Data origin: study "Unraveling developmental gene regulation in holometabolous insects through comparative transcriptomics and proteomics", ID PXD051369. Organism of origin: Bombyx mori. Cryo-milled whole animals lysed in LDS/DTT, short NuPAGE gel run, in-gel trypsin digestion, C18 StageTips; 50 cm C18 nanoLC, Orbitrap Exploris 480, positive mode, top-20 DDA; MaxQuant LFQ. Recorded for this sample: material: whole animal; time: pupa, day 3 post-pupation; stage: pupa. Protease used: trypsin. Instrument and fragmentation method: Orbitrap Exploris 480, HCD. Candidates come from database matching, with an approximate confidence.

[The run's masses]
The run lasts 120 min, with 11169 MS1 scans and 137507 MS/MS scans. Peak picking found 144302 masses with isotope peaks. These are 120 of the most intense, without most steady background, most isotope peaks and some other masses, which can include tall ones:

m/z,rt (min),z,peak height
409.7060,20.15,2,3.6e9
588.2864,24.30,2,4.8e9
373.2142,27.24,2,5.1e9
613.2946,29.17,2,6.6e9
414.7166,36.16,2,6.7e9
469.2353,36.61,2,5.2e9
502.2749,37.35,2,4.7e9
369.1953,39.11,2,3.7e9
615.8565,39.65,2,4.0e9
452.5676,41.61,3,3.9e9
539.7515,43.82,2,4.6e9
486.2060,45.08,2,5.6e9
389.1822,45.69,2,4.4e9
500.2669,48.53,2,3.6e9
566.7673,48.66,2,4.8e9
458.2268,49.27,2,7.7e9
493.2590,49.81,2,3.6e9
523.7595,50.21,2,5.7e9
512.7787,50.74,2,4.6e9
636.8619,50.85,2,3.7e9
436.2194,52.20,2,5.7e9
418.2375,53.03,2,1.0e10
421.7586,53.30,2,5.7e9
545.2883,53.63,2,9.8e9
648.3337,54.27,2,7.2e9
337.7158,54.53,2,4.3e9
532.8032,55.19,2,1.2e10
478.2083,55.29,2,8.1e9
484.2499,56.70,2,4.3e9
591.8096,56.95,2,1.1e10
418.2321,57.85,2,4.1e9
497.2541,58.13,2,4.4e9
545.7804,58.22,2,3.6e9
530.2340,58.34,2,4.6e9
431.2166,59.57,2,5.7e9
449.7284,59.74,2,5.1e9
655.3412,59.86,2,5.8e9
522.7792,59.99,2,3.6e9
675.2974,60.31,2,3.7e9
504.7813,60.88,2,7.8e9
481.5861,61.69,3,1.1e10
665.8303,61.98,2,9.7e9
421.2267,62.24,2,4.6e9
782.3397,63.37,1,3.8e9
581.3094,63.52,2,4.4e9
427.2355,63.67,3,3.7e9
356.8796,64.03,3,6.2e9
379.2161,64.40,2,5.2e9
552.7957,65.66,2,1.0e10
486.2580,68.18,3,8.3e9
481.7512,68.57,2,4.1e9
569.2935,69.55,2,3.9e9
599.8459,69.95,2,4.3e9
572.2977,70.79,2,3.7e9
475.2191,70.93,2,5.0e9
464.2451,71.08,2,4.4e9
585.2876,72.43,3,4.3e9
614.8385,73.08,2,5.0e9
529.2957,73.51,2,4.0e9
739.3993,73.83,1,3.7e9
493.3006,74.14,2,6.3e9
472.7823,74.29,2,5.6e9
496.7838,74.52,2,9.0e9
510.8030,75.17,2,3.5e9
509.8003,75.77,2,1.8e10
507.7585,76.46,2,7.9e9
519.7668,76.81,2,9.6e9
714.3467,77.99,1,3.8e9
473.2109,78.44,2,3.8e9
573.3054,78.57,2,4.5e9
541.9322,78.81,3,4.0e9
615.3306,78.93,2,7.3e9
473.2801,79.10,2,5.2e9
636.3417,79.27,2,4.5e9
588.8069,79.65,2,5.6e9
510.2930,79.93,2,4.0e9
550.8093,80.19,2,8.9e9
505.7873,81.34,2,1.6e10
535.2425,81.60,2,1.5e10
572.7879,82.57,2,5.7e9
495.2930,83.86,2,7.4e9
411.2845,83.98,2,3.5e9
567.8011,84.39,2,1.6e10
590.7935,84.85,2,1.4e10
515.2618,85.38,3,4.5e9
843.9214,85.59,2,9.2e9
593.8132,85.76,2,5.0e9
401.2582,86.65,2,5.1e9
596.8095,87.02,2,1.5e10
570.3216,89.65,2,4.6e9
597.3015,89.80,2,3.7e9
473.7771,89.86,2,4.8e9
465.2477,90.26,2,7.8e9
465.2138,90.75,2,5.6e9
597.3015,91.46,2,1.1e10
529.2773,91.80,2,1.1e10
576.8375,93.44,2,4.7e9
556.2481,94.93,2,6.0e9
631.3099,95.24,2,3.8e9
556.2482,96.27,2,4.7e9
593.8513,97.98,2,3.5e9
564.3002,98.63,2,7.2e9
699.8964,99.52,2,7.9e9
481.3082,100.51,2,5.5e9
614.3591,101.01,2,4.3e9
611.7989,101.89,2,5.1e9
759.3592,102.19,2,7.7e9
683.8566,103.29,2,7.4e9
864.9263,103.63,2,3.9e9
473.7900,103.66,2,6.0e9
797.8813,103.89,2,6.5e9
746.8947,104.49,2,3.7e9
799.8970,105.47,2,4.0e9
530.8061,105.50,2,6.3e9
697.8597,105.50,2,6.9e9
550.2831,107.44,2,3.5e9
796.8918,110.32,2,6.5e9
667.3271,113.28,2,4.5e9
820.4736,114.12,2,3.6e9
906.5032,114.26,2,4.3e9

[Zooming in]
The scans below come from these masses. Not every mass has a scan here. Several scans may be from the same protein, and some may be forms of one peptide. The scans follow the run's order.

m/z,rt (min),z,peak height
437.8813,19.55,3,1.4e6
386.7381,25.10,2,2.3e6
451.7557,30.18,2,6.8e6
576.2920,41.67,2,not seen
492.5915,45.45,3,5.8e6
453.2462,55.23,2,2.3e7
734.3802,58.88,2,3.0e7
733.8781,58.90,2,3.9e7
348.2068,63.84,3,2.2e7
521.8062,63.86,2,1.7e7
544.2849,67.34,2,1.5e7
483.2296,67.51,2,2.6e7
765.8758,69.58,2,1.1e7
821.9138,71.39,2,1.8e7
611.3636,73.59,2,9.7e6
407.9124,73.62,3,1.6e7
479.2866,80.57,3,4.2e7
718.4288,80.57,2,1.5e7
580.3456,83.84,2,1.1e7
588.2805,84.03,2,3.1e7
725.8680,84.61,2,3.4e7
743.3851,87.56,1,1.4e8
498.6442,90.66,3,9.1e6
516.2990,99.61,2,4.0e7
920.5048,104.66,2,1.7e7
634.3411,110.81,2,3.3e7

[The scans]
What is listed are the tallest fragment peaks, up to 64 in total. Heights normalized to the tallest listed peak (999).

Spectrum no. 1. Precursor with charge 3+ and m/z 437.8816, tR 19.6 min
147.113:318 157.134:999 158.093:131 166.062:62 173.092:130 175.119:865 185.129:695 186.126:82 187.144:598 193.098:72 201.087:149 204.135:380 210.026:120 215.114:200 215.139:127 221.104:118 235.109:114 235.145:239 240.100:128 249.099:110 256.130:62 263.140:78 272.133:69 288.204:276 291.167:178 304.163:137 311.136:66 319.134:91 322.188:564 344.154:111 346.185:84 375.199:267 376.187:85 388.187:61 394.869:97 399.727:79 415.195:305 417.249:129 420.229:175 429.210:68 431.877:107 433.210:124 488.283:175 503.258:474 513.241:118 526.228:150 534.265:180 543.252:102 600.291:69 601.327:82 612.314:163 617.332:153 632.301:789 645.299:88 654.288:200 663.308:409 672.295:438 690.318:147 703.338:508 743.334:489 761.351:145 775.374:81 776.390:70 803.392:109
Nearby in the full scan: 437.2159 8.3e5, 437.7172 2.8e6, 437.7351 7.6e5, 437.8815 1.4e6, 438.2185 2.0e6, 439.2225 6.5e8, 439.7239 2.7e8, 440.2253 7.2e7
Call: EHNKGEEAELR, probability 0.90
From: RNA helicase (100101216, A5JPM0)
What each peak is: 175.119 y1, 288.204 y2, 417.249 y3, 488.283 y4, 617.332 y5, 803.392 y7, 394.869 y10+++, 158.093 y1-NH3, 249.099 b2-H2O, 431.877 precursor-H2O+++

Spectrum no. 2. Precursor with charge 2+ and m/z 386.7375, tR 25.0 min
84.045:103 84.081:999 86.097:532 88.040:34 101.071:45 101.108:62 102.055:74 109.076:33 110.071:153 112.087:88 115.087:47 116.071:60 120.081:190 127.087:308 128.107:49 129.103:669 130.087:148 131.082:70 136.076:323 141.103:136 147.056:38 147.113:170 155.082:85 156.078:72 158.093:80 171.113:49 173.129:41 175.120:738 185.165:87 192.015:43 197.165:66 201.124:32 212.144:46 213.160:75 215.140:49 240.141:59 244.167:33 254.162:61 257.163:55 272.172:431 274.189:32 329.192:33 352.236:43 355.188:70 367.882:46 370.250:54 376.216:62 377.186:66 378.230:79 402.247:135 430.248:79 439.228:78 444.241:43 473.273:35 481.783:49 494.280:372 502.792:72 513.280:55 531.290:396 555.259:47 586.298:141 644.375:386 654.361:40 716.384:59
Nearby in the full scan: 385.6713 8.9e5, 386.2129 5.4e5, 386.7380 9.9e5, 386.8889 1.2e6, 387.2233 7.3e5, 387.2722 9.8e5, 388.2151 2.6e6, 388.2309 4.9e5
Call: KLEGGLR, probability 0.85; else something else, probability 0.15
From: RNA helicase (100101216, A5JPM0)
What each peak is: 175.120 y1, 402.247 y4, 531.290 y5, 644.375 y6, 158.093 y1-NH3, 513.280 y5-H2O, 101.108 a1, 378.230 precursor-NH3++, 84.045 immonium E-H2O, 84.081 immonium K-NH3, 86.097 immonium L/I, 102.055 immonium E, 112.087 immonium R-NH3

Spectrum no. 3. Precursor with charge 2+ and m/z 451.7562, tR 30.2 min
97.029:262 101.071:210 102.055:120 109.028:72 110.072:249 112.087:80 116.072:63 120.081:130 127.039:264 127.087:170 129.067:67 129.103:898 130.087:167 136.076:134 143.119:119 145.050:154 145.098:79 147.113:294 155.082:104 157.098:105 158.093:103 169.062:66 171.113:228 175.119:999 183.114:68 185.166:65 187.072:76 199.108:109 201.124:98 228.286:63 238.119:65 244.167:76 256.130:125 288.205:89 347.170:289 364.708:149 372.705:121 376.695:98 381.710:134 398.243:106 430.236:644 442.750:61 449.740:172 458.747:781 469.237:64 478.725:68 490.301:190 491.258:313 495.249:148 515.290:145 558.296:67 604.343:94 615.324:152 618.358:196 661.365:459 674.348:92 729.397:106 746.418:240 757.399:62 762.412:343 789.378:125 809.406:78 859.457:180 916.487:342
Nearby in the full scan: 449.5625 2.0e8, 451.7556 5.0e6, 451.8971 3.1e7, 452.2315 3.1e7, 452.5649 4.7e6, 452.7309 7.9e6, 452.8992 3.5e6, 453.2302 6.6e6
Call: GVQQTTLR, probability 0.85; else something else, probability 0.15
From: RNA helicase (100101216, A5JPM0)
What each peak is: 175.119 y1, 288.205 y2, 490.301 y4, 618.358 y5, 746.418 y6, 157.098 b2, 158.093 y1-NH3, 729.397 y6-NH3, 364.708 y6-H2O++, 129.103 a2, 442.750 precursor-H2O++, 101.071 immonium Q, 112.087 immonium R-NH3

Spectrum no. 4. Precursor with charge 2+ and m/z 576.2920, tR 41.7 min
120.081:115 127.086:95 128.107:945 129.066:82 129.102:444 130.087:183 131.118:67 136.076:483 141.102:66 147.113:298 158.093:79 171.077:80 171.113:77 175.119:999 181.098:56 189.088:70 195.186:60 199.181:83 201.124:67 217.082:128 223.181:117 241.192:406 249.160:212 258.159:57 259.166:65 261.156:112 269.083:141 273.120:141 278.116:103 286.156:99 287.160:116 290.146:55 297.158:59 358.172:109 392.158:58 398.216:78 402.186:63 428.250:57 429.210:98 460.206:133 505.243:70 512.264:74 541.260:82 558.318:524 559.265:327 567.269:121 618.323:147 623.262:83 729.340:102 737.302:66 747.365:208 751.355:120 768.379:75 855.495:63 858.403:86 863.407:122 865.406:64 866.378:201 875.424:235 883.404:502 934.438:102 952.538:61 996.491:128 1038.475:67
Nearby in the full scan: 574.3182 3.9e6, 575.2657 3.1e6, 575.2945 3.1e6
Call: LYQESLNER, probability 0.90
From: RNA helicase (100101216, A5JPM0)
What each peak is: 175.119 y1, 618.323 y5, 747.365 y6, 875.424 y7, 158.093 y1-NH3, 286.156 y2-H2O, 858.403 y7-NH3, 429.210 y7-H2O++, 249.160 a2, 136.076 immonium Y

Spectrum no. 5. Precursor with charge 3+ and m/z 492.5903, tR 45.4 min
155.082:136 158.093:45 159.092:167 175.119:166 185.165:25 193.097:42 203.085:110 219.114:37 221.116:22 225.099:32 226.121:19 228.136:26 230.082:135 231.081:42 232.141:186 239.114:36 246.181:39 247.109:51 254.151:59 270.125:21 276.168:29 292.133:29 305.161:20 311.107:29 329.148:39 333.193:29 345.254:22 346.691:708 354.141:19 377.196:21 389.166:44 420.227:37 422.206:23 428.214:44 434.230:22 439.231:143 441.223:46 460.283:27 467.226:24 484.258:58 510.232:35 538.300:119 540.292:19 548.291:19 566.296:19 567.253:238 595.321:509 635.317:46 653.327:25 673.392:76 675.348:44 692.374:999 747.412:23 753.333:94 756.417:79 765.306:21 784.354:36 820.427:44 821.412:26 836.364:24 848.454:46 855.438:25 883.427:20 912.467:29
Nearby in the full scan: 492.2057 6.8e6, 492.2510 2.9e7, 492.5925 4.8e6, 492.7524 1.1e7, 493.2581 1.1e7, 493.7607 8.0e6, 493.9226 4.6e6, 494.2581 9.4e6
Call: GVSHVLVDEVHER, probability 0.90
From: RNA helicase (100101216, A5JPM0)
What each peak is: 175.119 y1, 441.223 y3, 221.116 y3++, 540.292 y4, 784.354 y6, 883.427 y7, 548.291 y9++, 158.093 y1-NH3, 226.121 b3-H2O

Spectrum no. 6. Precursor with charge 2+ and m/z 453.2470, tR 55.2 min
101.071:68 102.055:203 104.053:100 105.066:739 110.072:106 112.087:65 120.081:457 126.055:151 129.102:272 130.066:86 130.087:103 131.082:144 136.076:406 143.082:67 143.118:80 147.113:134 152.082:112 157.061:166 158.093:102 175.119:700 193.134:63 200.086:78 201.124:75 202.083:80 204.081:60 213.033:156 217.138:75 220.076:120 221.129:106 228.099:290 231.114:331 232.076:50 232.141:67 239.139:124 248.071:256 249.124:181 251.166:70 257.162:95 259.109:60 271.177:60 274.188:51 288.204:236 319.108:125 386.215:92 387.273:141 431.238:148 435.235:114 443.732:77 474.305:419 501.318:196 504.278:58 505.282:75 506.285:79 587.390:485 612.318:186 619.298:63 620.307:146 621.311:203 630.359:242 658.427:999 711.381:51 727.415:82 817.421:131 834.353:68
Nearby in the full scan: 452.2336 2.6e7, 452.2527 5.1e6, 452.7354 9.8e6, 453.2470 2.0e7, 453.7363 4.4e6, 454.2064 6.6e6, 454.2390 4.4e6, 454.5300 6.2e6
Call: SC(cam)ALSIVR, probability 0.99
From: RNA helicase (100101216, A5JPM0)
What each peak is: 175.119 y1, 274.188 y2, 387.273 y3, 474.305 y4, 587.390 y5, 658.427 y6, 248.071 b2, 319.108 b3, 158.093 y1-NH3, 257.162 y2-NH3, 220.076 a2, 112.087 immonium R-NH3

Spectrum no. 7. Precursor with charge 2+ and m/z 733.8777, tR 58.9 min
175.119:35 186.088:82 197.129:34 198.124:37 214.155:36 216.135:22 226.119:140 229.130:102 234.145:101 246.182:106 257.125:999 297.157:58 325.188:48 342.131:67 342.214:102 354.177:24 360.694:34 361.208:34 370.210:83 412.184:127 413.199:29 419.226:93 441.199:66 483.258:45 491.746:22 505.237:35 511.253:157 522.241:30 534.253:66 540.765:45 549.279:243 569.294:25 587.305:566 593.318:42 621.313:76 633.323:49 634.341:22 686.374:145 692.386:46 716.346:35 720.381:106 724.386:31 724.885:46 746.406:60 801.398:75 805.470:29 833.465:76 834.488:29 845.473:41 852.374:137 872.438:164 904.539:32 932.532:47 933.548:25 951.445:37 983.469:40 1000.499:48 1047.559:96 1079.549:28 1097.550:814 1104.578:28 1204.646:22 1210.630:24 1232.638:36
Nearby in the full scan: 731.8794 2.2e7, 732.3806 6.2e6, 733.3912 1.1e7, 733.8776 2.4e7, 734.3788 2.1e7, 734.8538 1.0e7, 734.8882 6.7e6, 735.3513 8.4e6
Call: AGQIPQADVPEDVK, probability 0.99
From: RNA helicase (100101216, A5JPM0)
What each peak is: 246.182 y2, 361.208 y3, 587.305 y5, 686.374 y6, 801.398 y7, 872.438 y8, 1000.499 y9, 1097.550 y10, 549.279 y10++, 1210.630 y11, 257.125 b3, 370.210 b4, 569.294 y5-H2O, 983.469 y9-NH3, 491.746 y9-H2O++, 1079.549 y10-H2O, 540.765 y10-NH3++, 229.130 a3, 342.214 a4, 186.088 internal-GQ, 197.129 internal-VP, 198.124 internal-PQ-CO, 226.119 internal-PQ, 297.157 internal-PQA, 342.131 internal-PED, 412.184 internal-PQAD, 441.199 internal-DVPE, 511.253 internal-PQADV

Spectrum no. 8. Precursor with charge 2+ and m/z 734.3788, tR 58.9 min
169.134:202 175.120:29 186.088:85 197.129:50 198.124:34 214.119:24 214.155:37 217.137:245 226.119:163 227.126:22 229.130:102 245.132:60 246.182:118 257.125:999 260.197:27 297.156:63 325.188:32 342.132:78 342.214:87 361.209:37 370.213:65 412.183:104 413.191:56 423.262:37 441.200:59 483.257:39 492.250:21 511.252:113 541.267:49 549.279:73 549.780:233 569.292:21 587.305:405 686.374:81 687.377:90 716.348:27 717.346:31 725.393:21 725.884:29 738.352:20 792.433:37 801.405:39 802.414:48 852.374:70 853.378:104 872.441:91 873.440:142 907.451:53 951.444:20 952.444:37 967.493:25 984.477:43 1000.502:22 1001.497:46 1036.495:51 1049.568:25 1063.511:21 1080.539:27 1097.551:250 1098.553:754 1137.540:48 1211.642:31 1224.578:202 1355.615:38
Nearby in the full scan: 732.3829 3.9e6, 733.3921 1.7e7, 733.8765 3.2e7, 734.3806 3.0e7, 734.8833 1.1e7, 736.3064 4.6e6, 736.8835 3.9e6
Call: AGQIPQADVPEDVK with an M+1 precursor, probability 0.99
From: RNA helicase (100101216, A5JPM0)
What each peak is: 246.182 y2, 361.209 y3, 587.305 y5, 686.374 y6, 801.405 y7, 872.441 y8, 1000.502 y9, 1097.551 y10, 549.279 y10++, 257.125 b3, 370.213 b4, 569.292 y5-H2O, 229.130 a3, 342.214 a4, 297.156 internal-PQA, 342.132 internal-PED, 412.183 internal-PQAD, 441.200 internal-DVPE, 511.252 internal-PQADV, 549.780 y10++ isotope, 687.377 y6 isotope, 802.414 y7 isotope, 873.440 y8 isotope, 1001.497 y9 isotope, 1098.553 y10 isotope

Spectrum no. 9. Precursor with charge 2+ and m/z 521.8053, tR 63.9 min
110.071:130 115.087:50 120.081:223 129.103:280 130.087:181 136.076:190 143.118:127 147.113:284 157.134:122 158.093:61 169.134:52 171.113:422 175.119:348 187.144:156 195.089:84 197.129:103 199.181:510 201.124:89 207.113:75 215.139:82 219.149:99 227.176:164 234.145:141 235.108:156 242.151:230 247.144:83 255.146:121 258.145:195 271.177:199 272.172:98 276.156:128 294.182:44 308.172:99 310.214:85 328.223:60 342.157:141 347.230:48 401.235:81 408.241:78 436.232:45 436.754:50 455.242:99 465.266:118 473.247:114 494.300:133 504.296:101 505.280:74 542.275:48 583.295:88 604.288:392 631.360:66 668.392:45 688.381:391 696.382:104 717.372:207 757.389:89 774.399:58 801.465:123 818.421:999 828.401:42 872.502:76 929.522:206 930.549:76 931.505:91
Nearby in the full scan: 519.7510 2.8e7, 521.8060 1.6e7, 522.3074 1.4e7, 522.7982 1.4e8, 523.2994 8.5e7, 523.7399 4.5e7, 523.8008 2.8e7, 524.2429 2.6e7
Call: LGAIGHFLSK, probability 0.99
From: RNA helicase (100101216, A5JPM0)
What each peak is: 147.113 y1, 234.145 y2, 347.230 y3, 494.300 y4, 631.360 y5, 688.381 y6, 801.465 y7, 401.235 y7++, 872.502 y8, 436.754 y8++, 929.522 y9, 465.266 y9++, 171.113 b2, 242.151 b3, 696.382 b7, 129.103 y1-H2O, 130.087 y1-NH3, 143.118 a2, 668.392 a7, 308.172 internal-IGH, 342.157 internal-GHF, 455.242 internal-IGHF, 110.071 immonium H, 120.081 immonium F
Apparently also in the isolation window: IITIMSNPR (2+, m/z 522.80): 175.119 y1, 227.176 b2, 272.172 y2, 328.223 b3, 473.247 y4, 604.288 y5, 717.372 y6, 818.421 y7, 931.505 y8

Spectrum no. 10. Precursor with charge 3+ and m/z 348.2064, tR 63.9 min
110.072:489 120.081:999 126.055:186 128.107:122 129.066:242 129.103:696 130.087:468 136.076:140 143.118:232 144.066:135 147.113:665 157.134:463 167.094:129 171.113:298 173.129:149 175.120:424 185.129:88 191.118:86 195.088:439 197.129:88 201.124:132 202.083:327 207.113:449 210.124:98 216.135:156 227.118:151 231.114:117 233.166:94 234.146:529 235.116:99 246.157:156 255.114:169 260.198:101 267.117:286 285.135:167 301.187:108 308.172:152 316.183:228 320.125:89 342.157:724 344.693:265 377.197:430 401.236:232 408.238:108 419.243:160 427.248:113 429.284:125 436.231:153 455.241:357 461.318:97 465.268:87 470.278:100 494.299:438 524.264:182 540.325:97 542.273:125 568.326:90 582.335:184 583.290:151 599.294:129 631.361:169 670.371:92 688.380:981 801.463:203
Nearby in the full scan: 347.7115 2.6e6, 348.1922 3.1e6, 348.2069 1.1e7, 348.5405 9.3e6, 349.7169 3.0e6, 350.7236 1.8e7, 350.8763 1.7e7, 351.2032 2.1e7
The same neutral mass as scan 9, in a different charge state and at about the same time. Shared peaks include scan 9's y1, y2, y4, y5, y6, y7, y7++ and y9++.
Call: LGAIGHFLSK, probability 0.99
From: RNA helicase (100101216, A5JPM0)
What each peak is: 147.113 y1, 234.146 y2, 494.299 y4, 631.361 y5, 316.183 y5++, 688.380 y6, 344.693 y6++, 801.463 y7, 401.236 y7++, 465.268 y9++, 171.113 b2, 129.103 y1-H2O, 130.087 y1-NH3, 216.135 y2-H2O, 670.371 y6-H2O, 143.118 a2, 129.066 internal-GA, 157.134 internal-AI-CO, 167.094 internal-GH-CO, 173.129 internal-LS-CO, 185.129 internal-AI, 195.088 internal-GH, 201.124 internal-LS, 285.135 internal-HF, 308.172 internal-IGH, 342.157 internal-GHF, 455.241 internal-IGHF, 110.072 immonium H, 120.081 immonium F

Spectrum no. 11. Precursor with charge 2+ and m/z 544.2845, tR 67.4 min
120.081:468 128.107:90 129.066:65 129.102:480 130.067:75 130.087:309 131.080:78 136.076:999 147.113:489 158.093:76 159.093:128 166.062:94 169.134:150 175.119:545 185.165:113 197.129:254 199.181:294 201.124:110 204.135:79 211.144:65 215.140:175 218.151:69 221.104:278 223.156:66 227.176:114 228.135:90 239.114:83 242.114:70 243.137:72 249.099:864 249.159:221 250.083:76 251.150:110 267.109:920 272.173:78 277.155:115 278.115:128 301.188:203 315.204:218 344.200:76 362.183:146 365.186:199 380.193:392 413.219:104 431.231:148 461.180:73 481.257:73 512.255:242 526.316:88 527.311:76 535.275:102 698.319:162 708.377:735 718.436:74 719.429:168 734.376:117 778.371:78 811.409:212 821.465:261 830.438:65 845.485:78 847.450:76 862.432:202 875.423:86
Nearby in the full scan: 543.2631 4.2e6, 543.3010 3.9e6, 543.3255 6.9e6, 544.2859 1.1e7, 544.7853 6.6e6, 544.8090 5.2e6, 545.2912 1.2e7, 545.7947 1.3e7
Call: EHLPVFSMK, probability 0.99
From: RNA helicase (100101216, A5JPM0)
What each peak is: 147.113 y1, 365.186 y3, 512.255 y4, 708.377 y6, 821.465 y7, 267.109 b2, 380.193 b3, 129.102 y1-H2O, 130.087 y1-NH3, 249.099 b2-H2O, 362.183 b3-H2O, 239.114 a2, 535.275 precursor-H2O++, 169.134 internal-PV-CO, 197.129 internal-PV, 211.144 internal-LP, 223.156 internal-HL-CO, 251.150 internal-HL, 344.200 internal-PVF, 431.231 internal-PVFS, 120.081 immonium F

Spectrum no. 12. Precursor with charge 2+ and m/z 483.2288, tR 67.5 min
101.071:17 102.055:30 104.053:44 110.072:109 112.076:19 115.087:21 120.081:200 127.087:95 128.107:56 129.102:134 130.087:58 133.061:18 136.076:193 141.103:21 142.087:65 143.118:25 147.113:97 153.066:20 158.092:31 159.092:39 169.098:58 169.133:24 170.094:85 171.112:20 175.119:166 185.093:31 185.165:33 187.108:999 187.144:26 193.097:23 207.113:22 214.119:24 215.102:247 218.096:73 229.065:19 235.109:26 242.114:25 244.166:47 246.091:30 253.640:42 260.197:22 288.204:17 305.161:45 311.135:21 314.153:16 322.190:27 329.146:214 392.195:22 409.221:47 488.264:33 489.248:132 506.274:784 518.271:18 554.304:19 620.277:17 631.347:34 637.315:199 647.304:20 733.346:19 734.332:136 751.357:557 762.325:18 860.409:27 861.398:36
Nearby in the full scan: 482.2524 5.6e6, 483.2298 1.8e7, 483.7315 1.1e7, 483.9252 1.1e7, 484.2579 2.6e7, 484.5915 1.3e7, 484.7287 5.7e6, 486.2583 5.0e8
Call: DVNMPSFR, probability 0.99
From: RNA helicase (100101216, A5JPM0)
What each peak is: 175.119 y1, 322.190 y2, 409.221 y3, 506.274 y4, 253.640 y4++, 637.315 y5, 751.357 y6, 215.102 b2, 329.146 b3, 158.092 y1-NH3, 305.161 y2-NH3, 392.195 y3-NH3, 488.264 y4-H2O, 489.248 y4-NH3, 733.346 y6-H2O, 734.332 y6-NH3, 311.135 b3-H2O, 187.108 a2, 185.093 internal-PS, 207.113 internal-SF-CO, 214.119 internal-VN, 218.096 internal-NM-CO, 235.109 internal-SF, 246.091 internal-NM, 104.053 immonium M, 120.081 immonium F

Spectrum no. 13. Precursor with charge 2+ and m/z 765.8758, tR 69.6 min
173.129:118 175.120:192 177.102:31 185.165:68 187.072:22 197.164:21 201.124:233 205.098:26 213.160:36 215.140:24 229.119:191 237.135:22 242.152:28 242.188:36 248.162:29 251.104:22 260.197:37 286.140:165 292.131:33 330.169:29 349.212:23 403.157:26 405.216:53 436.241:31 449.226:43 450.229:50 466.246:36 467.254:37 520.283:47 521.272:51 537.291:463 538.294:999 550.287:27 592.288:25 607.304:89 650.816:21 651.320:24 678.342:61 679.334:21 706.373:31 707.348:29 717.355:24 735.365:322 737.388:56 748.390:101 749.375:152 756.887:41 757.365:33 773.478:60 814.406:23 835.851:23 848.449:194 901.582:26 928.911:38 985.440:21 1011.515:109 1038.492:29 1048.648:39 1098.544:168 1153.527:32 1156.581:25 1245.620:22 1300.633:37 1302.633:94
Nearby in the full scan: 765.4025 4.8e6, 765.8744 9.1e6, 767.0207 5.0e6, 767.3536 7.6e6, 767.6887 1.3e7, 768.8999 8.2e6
Call: VEGFSYLGAGNSTTK, probability 0.99
From: RNA helicase (100101216, A5JPM0)
What each peak is: 248.162 y2, 349.212 y3, 436.241 y4, 550.287 y5, 607.304 y6, 678.342 y7, 735.365 y8, 848.449 y9, 1011.515 y10, 1098.544 y11, 1245.620 y12, 1302.633 y13, 229.119 b2, 286.140 b3, 717.355 y8-H2O, 201.124 a2, 757.365 precursor-NH3++, 242.152 internal-LGA, 292.131 internal-GFS, 405.216 internal-YLGA

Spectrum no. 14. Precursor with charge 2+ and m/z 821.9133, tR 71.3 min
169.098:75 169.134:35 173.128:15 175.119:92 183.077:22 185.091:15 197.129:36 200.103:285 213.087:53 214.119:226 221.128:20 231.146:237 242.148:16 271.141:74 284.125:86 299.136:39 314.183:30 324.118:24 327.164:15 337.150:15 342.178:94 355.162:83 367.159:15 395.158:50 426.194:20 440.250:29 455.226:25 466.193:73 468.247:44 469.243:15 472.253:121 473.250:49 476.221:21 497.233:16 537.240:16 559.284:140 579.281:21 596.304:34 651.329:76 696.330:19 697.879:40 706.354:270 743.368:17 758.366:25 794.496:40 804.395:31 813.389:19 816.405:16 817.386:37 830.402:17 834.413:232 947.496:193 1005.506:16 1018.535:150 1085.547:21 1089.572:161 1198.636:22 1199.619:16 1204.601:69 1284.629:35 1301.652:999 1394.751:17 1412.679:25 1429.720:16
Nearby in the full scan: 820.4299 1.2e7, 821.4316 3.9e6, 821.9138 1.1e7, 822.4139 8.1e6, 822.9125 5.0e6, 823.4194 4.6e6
Call: AAAQPDAALQFSPAER, probability 0.99
From: RNA helicase (100101216, A5JPM0)
What each peak is: 175.119 y1, 472.253 y4, 559.284 y5, 706.354 y6, 834.413 y7, 947.496 y8, 1018.535 y9, 1089.572 y10, 1204.601 y11, 1301.652 y12, 651.329 y12++, 1429.720 y13, 214.119 b3, 342.178 b4, 696.330 b8, 455.226 y4-NH3, 816.405 y7-H2O, 817.386 y7-NH3, 1284.629 y12-NH3, 1412.679 y13-NH3, 314.183 a4, 169.098 internal-PA, 185.091 internal-SP, 200.103 internal-AQ, 213.087 internal-PD, 271.141 internal-AAQ, 284.125 internal-PDA, 355.162 internal-PDAA, 468.247 internal-PDAAL, 596.304 internal-PDAALQ

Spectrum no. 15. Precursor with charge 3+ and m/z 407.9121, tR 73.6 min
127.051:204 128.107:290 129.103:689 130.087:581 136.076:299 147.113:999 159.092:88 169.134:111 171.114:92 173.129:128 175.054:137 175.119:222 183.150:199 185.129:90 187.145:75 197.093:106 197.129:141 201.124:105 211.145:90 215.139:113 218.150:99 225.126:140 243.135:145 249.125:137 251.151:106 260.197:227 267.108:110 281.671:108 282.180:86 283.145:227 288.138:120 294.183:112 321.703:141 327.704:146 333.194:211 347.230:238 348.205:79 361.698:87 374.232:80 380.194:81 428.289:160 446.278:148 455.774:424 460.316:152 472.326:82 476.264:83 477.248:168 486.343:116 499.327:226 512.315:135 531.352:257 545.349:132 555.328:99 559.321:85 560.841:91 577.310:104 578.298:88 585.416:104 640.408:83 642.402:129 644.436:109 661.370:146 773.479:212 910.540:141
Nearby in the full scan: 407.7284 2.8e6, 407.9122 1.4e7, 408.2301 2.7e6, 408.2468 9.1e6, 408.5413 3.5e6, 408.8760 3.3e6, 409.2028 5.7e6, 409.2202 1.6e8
Call: TPLHELALSIK, probability 0.99
From: RNA helicase (100101216, A5JPM0)
What each peak is: 147.113 y1, 260.197 y2, 347.230 y3, 460.316 y4, 531.352 y5, 644.436 y6, 773.479 y7, 910.540 y8, 455.774 y8++, 512.315 y9++, 560.841 y10++, 374.232 y10+++, 225.126 b4++, 578.298 b5, 129.103 y1-H2O, 130.087 y1-NH3, 294.183 b3-H2O, 171.114 a2, 348.205 internal-PLH, 380.194 internal-LHE, 477.248 internal-PLHE, 661.370 internal-PLHELA

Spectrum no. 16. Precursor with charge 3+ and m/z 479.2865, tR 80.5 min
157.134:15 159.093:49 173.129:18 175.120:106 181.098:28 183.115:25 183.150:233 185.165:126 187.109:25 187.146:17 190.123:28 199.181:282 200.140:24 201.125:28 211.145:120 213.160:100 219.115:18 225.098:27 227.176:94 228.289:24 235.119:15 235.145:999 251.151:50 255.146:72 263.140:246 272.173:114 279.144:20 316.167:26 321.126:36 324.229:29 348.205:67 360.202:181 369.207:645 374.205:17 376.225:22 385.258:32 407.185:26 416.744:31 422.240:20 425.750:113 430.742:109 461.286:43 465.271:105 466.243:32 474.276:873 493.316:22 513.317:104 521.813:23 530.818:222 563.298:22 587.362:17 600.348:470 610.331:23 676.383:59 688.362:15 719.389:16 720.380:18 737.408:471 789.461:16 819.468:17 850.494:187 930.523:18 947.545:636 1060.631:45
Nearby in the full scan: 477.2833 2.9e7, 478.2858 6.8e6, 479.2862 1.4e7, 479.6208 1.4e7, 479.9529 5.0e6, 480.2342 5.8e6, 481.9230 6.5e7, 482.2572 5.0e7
Call: YVILPLHSQIPR, probability 0.99
From: RNA helicase (100101216, A5JPM0)
What each peak is: 175.120 y1, 272.173 y2, 385.258 y3, 513.317 y4, 600.348 y5, 737.408 y6, 369.207 y6++, 850.494 y7, 425.750 y7++, 947.545 y8, 474.276 y8++, 1060.631 y9, 530.818 y9++, 587.362 y10++, 263.140 b2, 376.225 b3, 255.146 y2-NH3, 720.380 y6-NH3, 360.202 y6-H2O++, 416.744 y7-H2O++, 930.523 y8-NH3, 465.271 y8-H2O++, 521.813 y9-H2O++, 235.145 a2, 183.150 internal-LP-CO, 185.165 internal-VI-CO, 199.181 internal-IL-CO, 211.145 internal-LP, 213.160 internal-VI, 225.098 internal-HS, 227.176 internal-IL, 251.151 internal-LH, 324.229 internal-ILP, 348.205 internal-PLH, 461.286 internal-LPLH, 466.243 internal-LHSQ, 563.298 internal-PLHSQ, 676.383 internal-PLHSQI

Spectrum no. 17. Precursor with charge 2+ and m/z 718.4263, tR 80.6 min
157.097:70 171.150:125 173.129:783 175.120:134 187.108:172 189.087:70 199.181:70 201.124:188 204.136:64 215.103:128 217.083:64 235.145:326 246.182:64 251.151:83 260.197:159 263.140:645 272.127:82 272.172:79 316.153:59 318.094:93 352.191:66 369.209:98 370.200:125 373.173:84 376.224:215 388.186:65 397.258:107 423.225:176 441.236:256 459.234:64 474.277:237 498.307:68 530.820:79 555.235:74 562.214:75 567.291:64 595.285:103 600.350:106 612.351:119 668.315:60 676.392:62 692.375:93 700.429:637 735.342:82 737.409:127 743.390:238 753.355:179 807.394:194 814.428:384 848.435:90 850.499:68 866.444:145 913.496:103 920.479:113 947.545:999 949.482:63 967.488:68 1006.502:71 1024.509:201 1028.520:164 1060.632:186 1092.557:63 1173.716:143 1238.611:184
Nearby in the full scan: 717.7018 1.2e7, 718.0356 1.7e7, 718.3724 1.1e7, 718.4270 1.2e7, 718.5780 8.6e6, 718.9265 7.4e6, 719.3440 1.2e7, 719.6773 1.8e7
The same neutral mass as scan 16, at another charge and at about the same time. Recurring here: that scan's y5, y6, y6++, y7, y8, y8++, y9 and y9++.
Call: YVILPLHSQIPR, probability 0.99
From: RNA helicase (100101216, A5JPM0)
What each peak is: 175.120 y1, 272.172 y2, 600.350 y5, 737.409 y6, 369.209 y6++, 850.499 y7, 947.545 y8, 474.277 y8++, 1060.632 y9, 530.820 y9++, 1173.716 y10, 263.140 b2, 376.224 b3, 235.145 a2

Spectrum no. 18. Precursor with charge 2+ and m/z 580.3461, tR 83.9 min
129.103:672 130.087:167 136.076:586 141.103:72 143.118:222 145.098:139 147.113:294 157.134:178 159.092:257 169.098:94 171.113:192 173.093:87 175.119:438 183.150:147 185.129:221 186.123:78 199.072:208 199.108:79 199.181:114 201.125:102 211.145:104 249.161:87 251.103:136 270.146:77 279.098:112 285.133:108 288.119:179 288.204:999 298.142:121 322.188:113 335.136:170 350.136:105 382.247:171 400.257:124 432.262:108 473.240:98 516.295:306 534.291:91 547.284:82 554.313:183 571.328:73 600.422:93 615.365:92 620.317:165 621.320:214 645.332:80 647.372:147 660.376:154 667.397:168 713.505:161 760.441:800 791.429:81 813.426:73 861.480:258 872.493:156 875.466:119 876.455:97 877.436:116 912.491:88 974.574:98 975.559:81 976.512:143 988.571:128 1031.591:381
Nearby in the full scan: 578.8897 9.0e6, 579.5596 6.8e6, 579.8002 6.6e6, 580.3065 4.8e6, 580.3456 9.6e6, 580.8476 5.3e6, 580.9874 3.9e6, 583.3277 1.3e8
Call: KGLTPLFDIR, probability 0.99
From: RNA helicase (100101216, A5JPM0)
What each peak is: 175.119 y1, 288.204 y2, 760.441 y6, 861.480 y7, 974.574 y8, 1031.591 y9, 516.295 y9++, 186.123 b2, 400.257 b4, 249.161 b5++, 872.493 b8, 169.098 b2-NH3, 382.247 b4-H2O, 473.240 internal-PLFD

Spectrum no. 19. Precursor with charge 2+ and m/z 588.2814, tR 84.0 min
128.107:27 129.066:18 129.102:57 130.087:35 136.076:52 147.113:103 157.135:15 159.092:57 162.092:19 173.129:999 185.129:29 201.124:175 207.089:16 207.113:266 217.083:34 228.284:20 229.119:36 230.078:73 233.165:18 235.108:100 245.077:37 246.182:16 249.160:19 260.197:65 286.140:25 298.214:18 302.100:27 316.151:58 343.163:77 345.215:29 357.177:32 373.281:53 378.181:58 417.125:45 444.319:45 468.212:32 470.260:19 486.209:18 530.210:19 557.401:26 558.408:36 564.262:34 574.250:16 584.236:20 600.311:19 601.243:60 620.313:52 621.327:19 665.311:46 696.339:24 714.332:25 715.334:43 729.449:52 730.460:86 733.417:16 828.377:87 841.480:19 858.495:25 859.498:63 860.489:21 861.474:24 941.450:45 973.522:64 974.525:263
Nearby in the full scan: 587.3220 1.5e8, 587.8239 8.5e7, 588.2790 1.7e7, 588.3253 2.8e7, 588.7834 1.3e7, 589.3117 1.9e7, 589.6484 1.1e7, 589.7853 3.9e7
Call: SFLYTWC(cam)AK, probability 0.99
From: RNA helicase (100101216, A5JPM0)
What each peak is: 147.113 y1, 378.181 y3, 564.262 y4, 665.311 y5, 828.377 y6, 941.450 y7, 235.108 b2, 129.102 y1-H2O, 130.087 y1-NH3, 201.124 y2-NH3, 207.113 a2, 136.076 immonium Y, 159.092 immonium W

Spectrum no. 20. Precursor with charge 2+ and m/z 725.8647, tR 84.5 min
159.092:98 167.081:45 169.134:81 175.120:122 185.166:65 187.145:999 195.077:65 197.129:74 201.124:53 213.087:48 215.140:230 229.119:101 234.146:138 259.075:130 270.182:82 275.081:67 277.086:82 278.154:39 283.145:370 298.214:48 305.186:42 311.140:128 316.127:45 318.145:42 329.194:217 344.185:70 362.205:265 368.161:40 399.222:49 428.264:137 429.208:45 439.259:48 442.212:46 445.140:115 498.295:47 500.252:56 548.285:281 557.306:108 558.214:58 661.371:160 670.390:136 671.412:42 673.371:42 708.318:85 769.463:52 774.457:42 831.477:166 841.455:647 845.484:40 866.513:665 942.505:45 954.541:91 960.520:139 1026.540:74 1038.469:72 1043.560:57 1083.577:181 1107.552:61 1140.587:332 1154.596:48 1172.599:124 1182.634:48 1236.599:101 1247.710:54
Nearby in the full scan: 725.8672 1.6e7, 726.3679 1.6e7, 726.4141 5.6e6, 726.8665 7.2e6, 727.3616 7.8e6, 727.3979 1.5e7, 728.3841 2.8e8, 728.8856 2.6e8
Call: YFGGC(cam)PVIEVPGR, probability 0.99
From: RNA helicase (100101216, A5JPM0)
What each peak is: 175.120 y1, 329.194 y3, 428.264 y4, 557.306 y5, 670.390 y6, 769.463 y7, 866.513 y8, 1026.540 y9, 1140.587 y11, 311.140 b2, 368.161 b3, 283.145 a2, 275.081 internal-GGC(cam), 439.259 internal-PVIE
Apparently also in the isolation window: TIEM(ox)EGLLWGASK (2+, m/z 725.87): 215.140 b2, 234.146 y2, 305.186 y3, 344.185 b3, 362.205 y4, 548.285 y5, 661.371 y6, 774.457 y7, 831.477 y8, 960.520 y9, 1107.552 y10, 1236.599 y11

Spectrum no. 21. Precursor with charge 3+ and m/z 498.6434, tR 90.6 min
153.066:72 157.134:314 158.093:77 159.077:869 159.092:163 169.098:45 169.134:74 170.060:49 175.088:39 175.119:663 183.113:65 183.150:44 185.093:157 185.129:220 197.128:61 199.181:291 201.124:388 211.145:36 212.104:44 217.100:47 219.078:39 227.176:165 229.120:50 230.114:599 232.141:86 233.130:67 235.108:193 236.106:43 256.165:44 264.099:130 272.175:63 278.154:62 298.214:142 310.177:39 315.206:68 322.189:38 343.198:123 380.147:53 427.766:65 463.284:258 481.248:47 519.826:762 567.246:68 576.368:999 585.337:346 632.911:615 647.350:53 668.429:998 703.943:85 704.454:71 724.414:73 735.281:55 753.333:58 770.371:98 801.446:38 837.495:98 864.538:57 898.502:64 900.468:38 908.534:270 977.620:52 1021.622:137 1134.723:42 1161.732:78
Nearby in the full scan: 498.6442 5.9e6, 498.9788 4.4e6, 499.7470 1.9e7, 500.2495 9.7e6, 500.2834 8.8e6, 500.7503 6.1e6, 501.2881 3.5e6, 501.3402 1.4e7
Call: SAALIIALRPAIER, probability 0.99
From: RNA helicase (100101216, A5JPM0)
What each peak is: 175.119 y1, 585.337 y5, 427.766 y7++, 463.284 y8++, 519.826 y9++, 576.368 y10++, 632.911 y11++, 668.429 y12++, 703.943 y13++, 159.077 b2, 230.114 b3, 343.198 b4, 158.093 y1-NH3, 724.414 y6-NH3, 837.495 y7-NH3, 908.534 y8-NH3, 1021.622 y9-NH3, 212.104 b3-H2O, 315.206 a4, 157.134 internal-AL-CO, 169.098 internal-PA, 185.129 internal-AL, 199.181 internal-LI-CO, 227.176 internal-LI, 256.165 internal-AAL, 298.214 internal-ALI

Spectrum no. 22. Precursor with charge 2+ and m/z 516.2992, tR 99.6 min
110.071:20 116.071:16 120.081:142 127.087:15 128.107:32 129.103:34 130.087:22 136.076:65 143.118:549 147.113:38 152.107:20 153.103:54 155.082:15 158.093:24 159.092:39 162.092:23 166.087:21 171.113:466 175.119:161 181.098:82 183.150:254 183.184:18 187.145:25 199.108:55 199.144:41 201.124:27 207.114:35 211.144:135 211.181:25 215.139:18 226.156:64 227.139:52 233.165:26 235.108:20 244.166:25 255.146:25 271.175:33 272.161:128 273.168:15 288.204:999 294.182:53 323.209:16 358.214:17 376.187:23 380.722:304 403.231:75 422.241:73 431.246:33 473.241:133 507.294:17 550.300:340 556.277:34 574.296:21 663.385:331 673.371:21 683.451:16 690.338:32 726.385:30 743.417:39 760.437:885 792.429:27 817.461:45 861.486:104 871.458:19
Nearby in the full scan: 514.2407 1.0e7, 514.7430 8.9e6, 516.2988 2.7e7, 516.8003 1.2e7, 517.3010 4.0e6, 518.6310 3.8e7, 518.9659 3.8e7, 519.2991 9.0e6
Against scan 18, this peptide measures about 128.09 Da lighter. Shared peaks include that scan's y1, y2, y6 and y7. Shifted by that mass: scan 18's b4 to 272.161 (b3 here).
Call: GLTPLFDIR, probability 0.99
From: RNA helicase (100101216, A5JPM0)
What each peak is: 175.119 y1, 288.204 y2, 403.231 y3, 550.300 y4, 663.385 y5, 760.437 y6, 380.722 y6++, 861.486 y7, 431.246 y7++, 171.113 b2, 272.161 b3, 158.093 y1-NH3, 271.175 y2-NH3, 743.417 y6-NH3, 422.241 y7-H2O++, 153.103 b2-H2O, 726.385 b7-H2O, 143.118 a2, 244.166 a3, 507.294 precursor-H2O++, 181.098 internal-TP-H2O, 183.150 internal-PL-CO, 187.145 internal-LT-CO, 199.108 internal-TP, 211.144 internal-PL, 215.139 internal-LT, 358.214 internal-PLF, 376.187 internal-LFD, 473.241 internal-PLFD, 120.081 immonium F

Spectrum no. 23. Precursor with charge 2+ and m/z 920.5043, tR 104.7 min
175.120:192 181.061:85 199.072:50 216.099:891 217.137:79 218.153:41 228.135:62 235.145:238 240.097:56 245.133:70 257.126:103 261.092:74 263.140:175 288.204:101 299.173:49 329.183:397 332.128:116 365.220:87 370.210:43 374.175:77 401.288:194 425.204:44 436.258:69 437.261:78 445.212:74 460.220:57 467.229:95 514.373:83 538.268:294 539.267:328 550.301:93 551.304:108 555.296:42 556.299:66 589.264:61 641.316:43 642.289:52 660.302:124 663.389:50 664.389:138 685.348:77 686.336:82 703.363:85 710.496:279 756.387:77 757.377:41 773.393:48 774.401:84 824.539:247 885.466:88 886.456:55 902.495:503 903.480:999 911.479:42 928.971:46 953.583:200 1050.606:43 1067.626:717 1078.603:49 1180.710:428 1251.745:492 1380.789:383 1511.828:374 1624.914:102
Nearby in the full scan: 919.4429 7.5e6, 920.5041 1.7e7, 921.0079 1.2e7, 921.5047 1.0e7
Call: SQIMEAINENPVIIIR, probability 0.99
From: RNA helicase (100101216, A5JPM0)
What each peak is: 175.120 y1, 288.204 y2, 401.288 y3, 514.373 y4, 710.496 y6, 824.539 y7, 953.583 y8, 1067.626 y9, 1180.710 y10, 1251.745 y11, 1380.789 y12, 1511.828 y13, 1624.914 y14, 216.099 b2, 329.183 b3, 460.220 b4, 589.264 b5, 660.302 b6, 773.393 b7, 1050.606 y9-NH3, 199.072 b2-NH3, 642.289 b6-H2O, 217.137 internal-IM-CO, 228.135 internal-IN, 245.133 internal-IM, 261.092 internal-ME, 299.173 internal-AIN, 332.128 internal-MEA, 374.175 internal-IME, 445.212 internal-IMEA

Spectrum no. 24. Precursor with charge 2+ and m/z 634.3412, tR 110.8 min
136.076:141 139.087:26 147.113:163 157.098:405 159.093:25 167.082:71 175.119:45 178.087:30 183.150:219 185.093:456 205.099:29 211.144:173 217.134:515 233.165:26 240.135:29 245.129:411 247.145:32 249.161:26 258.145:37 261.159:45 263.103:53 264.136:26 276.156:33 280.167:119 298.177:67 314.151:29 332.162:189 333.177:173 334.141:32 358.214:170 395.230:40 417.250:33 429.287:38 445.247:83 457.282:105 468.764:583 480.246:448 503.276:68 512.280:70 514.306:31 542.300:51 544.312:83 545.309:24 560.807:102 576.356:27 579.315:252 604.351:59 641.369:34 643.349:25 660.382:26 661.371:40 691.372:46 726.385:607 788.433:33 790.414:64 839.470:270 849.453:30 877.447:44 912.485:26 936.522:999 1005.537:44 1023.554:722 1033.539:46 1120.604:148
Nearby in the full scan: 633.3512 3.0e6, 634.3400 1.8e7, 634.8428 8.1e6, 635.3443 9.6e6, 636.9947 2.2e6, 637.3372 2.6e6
Call: FPSPLFVFGEK, probability 0.99
From: RNA helicase (100101216, A5JPM0)
What each peak is: 147.113 y1, 276.156 y2, 333.177 y3, 480.246 y4, 579.315 y5, 726.385 y6, 839.470 y7, 936.522 y8, 468.764 y8++, 1023.554 y9, 512.280 y9++, 1120.604 y10, 560.807 y10++, 245.129 b2, 332.162 b3, 542.300 b5, 788.433 b7, 258.145 y2-H2O, 1005.537 y9-H2O, 503.276 y9-H2O++, 314.151 b3-H2O, 217.134 a2, 514.306 a5, 157.098 internal-PS-CO, 167.082 internal-PS-H2O, 183.150 internal-PL-CO, 185.093 internal-PS, 205.099 internal-FG, 211.144 internal-PL, 233.165 internal-LF-CO, 247.145 internal-FV, 261.159 internal-LF, 280.167 internal-SPL-H2O, 298.177 internal-SPL, 334.141 internal-FGE, 358.214 internal-PLF, 395.230 internal-PSPL, 445.247 internal-SPLF, 457.282 internal-PLFV, 604.351 internal-PLFVF, 641.369 internal-PSPLFV, 661.371 internal-PLFVFG

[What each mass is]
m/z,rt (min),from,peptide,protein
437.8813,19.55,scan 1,EHNKGEEAELR,RNA helicase (A5JPM0)
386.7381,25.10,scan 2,KLEGGLR,RNA helicase (A5JPM0)
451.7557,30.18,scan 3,GVQQTTLR,RNA helicase (A5JPM0)
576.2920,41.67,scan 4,LYQESLNER,RNA helicase (A5JPM0)
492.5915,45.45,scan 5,GVSHVLVDEVHER,RNA helicase (A5JPM0)
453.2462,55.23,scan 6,SC(cam)ALSIVR,RNA helicase (A5JPM0)
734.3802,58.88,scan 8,AGQIPQADVPEDVK with an M+1 precursor,RNA helicase (A5JPM0)
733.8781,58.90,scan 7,AGQIPQADVPEDVK,RNA helicase (A5JPM0)
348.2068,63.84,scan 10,LGAIGHFLSK,RNA helicase (A5JPM0)
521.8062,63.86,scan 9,LGAIGHFLSK,RNA helicase (A5JPM0)
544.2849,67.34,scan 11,EHLPVFSMK,RNA helicase (A5JPM0)
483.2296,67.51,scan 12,DVNMPSFR,RNA helicase (A5JPM0)
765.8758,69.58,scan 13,VEGFSYLGAGNSTTK,RNA helicase (A5JPM0)
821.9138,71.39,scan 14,AAAQPDAALQFSPAER,RNA helicase (A5JPM0)
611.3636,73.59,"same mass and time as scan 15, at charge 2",TPLHELALSIK,RNA helicase (A5JPM0)
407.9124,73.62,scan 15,TPLHELALSIK,RNA helicase (A5JPM0)
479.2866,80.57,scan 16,YVILPLHSQIPR,RNA helicase (A5JPM0)
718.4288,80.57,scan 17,YVILPLHSQIPR,RNA helicase (A5JPM0)
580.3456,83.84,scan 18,KGLTPLFDIR,RNA helicase (A5JPM0)
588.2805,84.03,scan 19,SFLYTWC(cam)AK,RNA helicase (A5JPM0)
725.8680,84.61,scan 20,YFGGC(cam)PVIEVPGR,RNA helicase (A5JPM0)
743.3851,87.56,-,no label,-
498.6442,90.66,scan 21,SAALIIALRPAIER,RNA helicase (A5JPM0)
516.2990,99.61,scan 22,GLTPLFDIR,RNA helicase (A5JPM0)
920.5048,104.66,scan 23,SQIMEAINENPVIIIR,RNA helicase (A5JPM0)
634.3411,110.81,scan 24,FPSPLFVFGEK,RNA helicase (A5JPM0)

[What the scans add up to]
- Scans 1, 2, 3, 4, 5, 6, 7, 8, 9, 10, 11, 12, 13, 14, 15, 16, 17, 18, 19, 20, 21, 22, 23 and 24: 21 peptides of RNA helicase (100101216, A5JPM0). These scans cover residues 5-23, 39-53, 71-84, 226-233, 369-402, 489-508, 546-558, 688-699, 803-813, 817-826, 937-947, 953-960, 1046-1056, 1104-1117, 1122-1137 and 1159-1166 of its 1308 residues.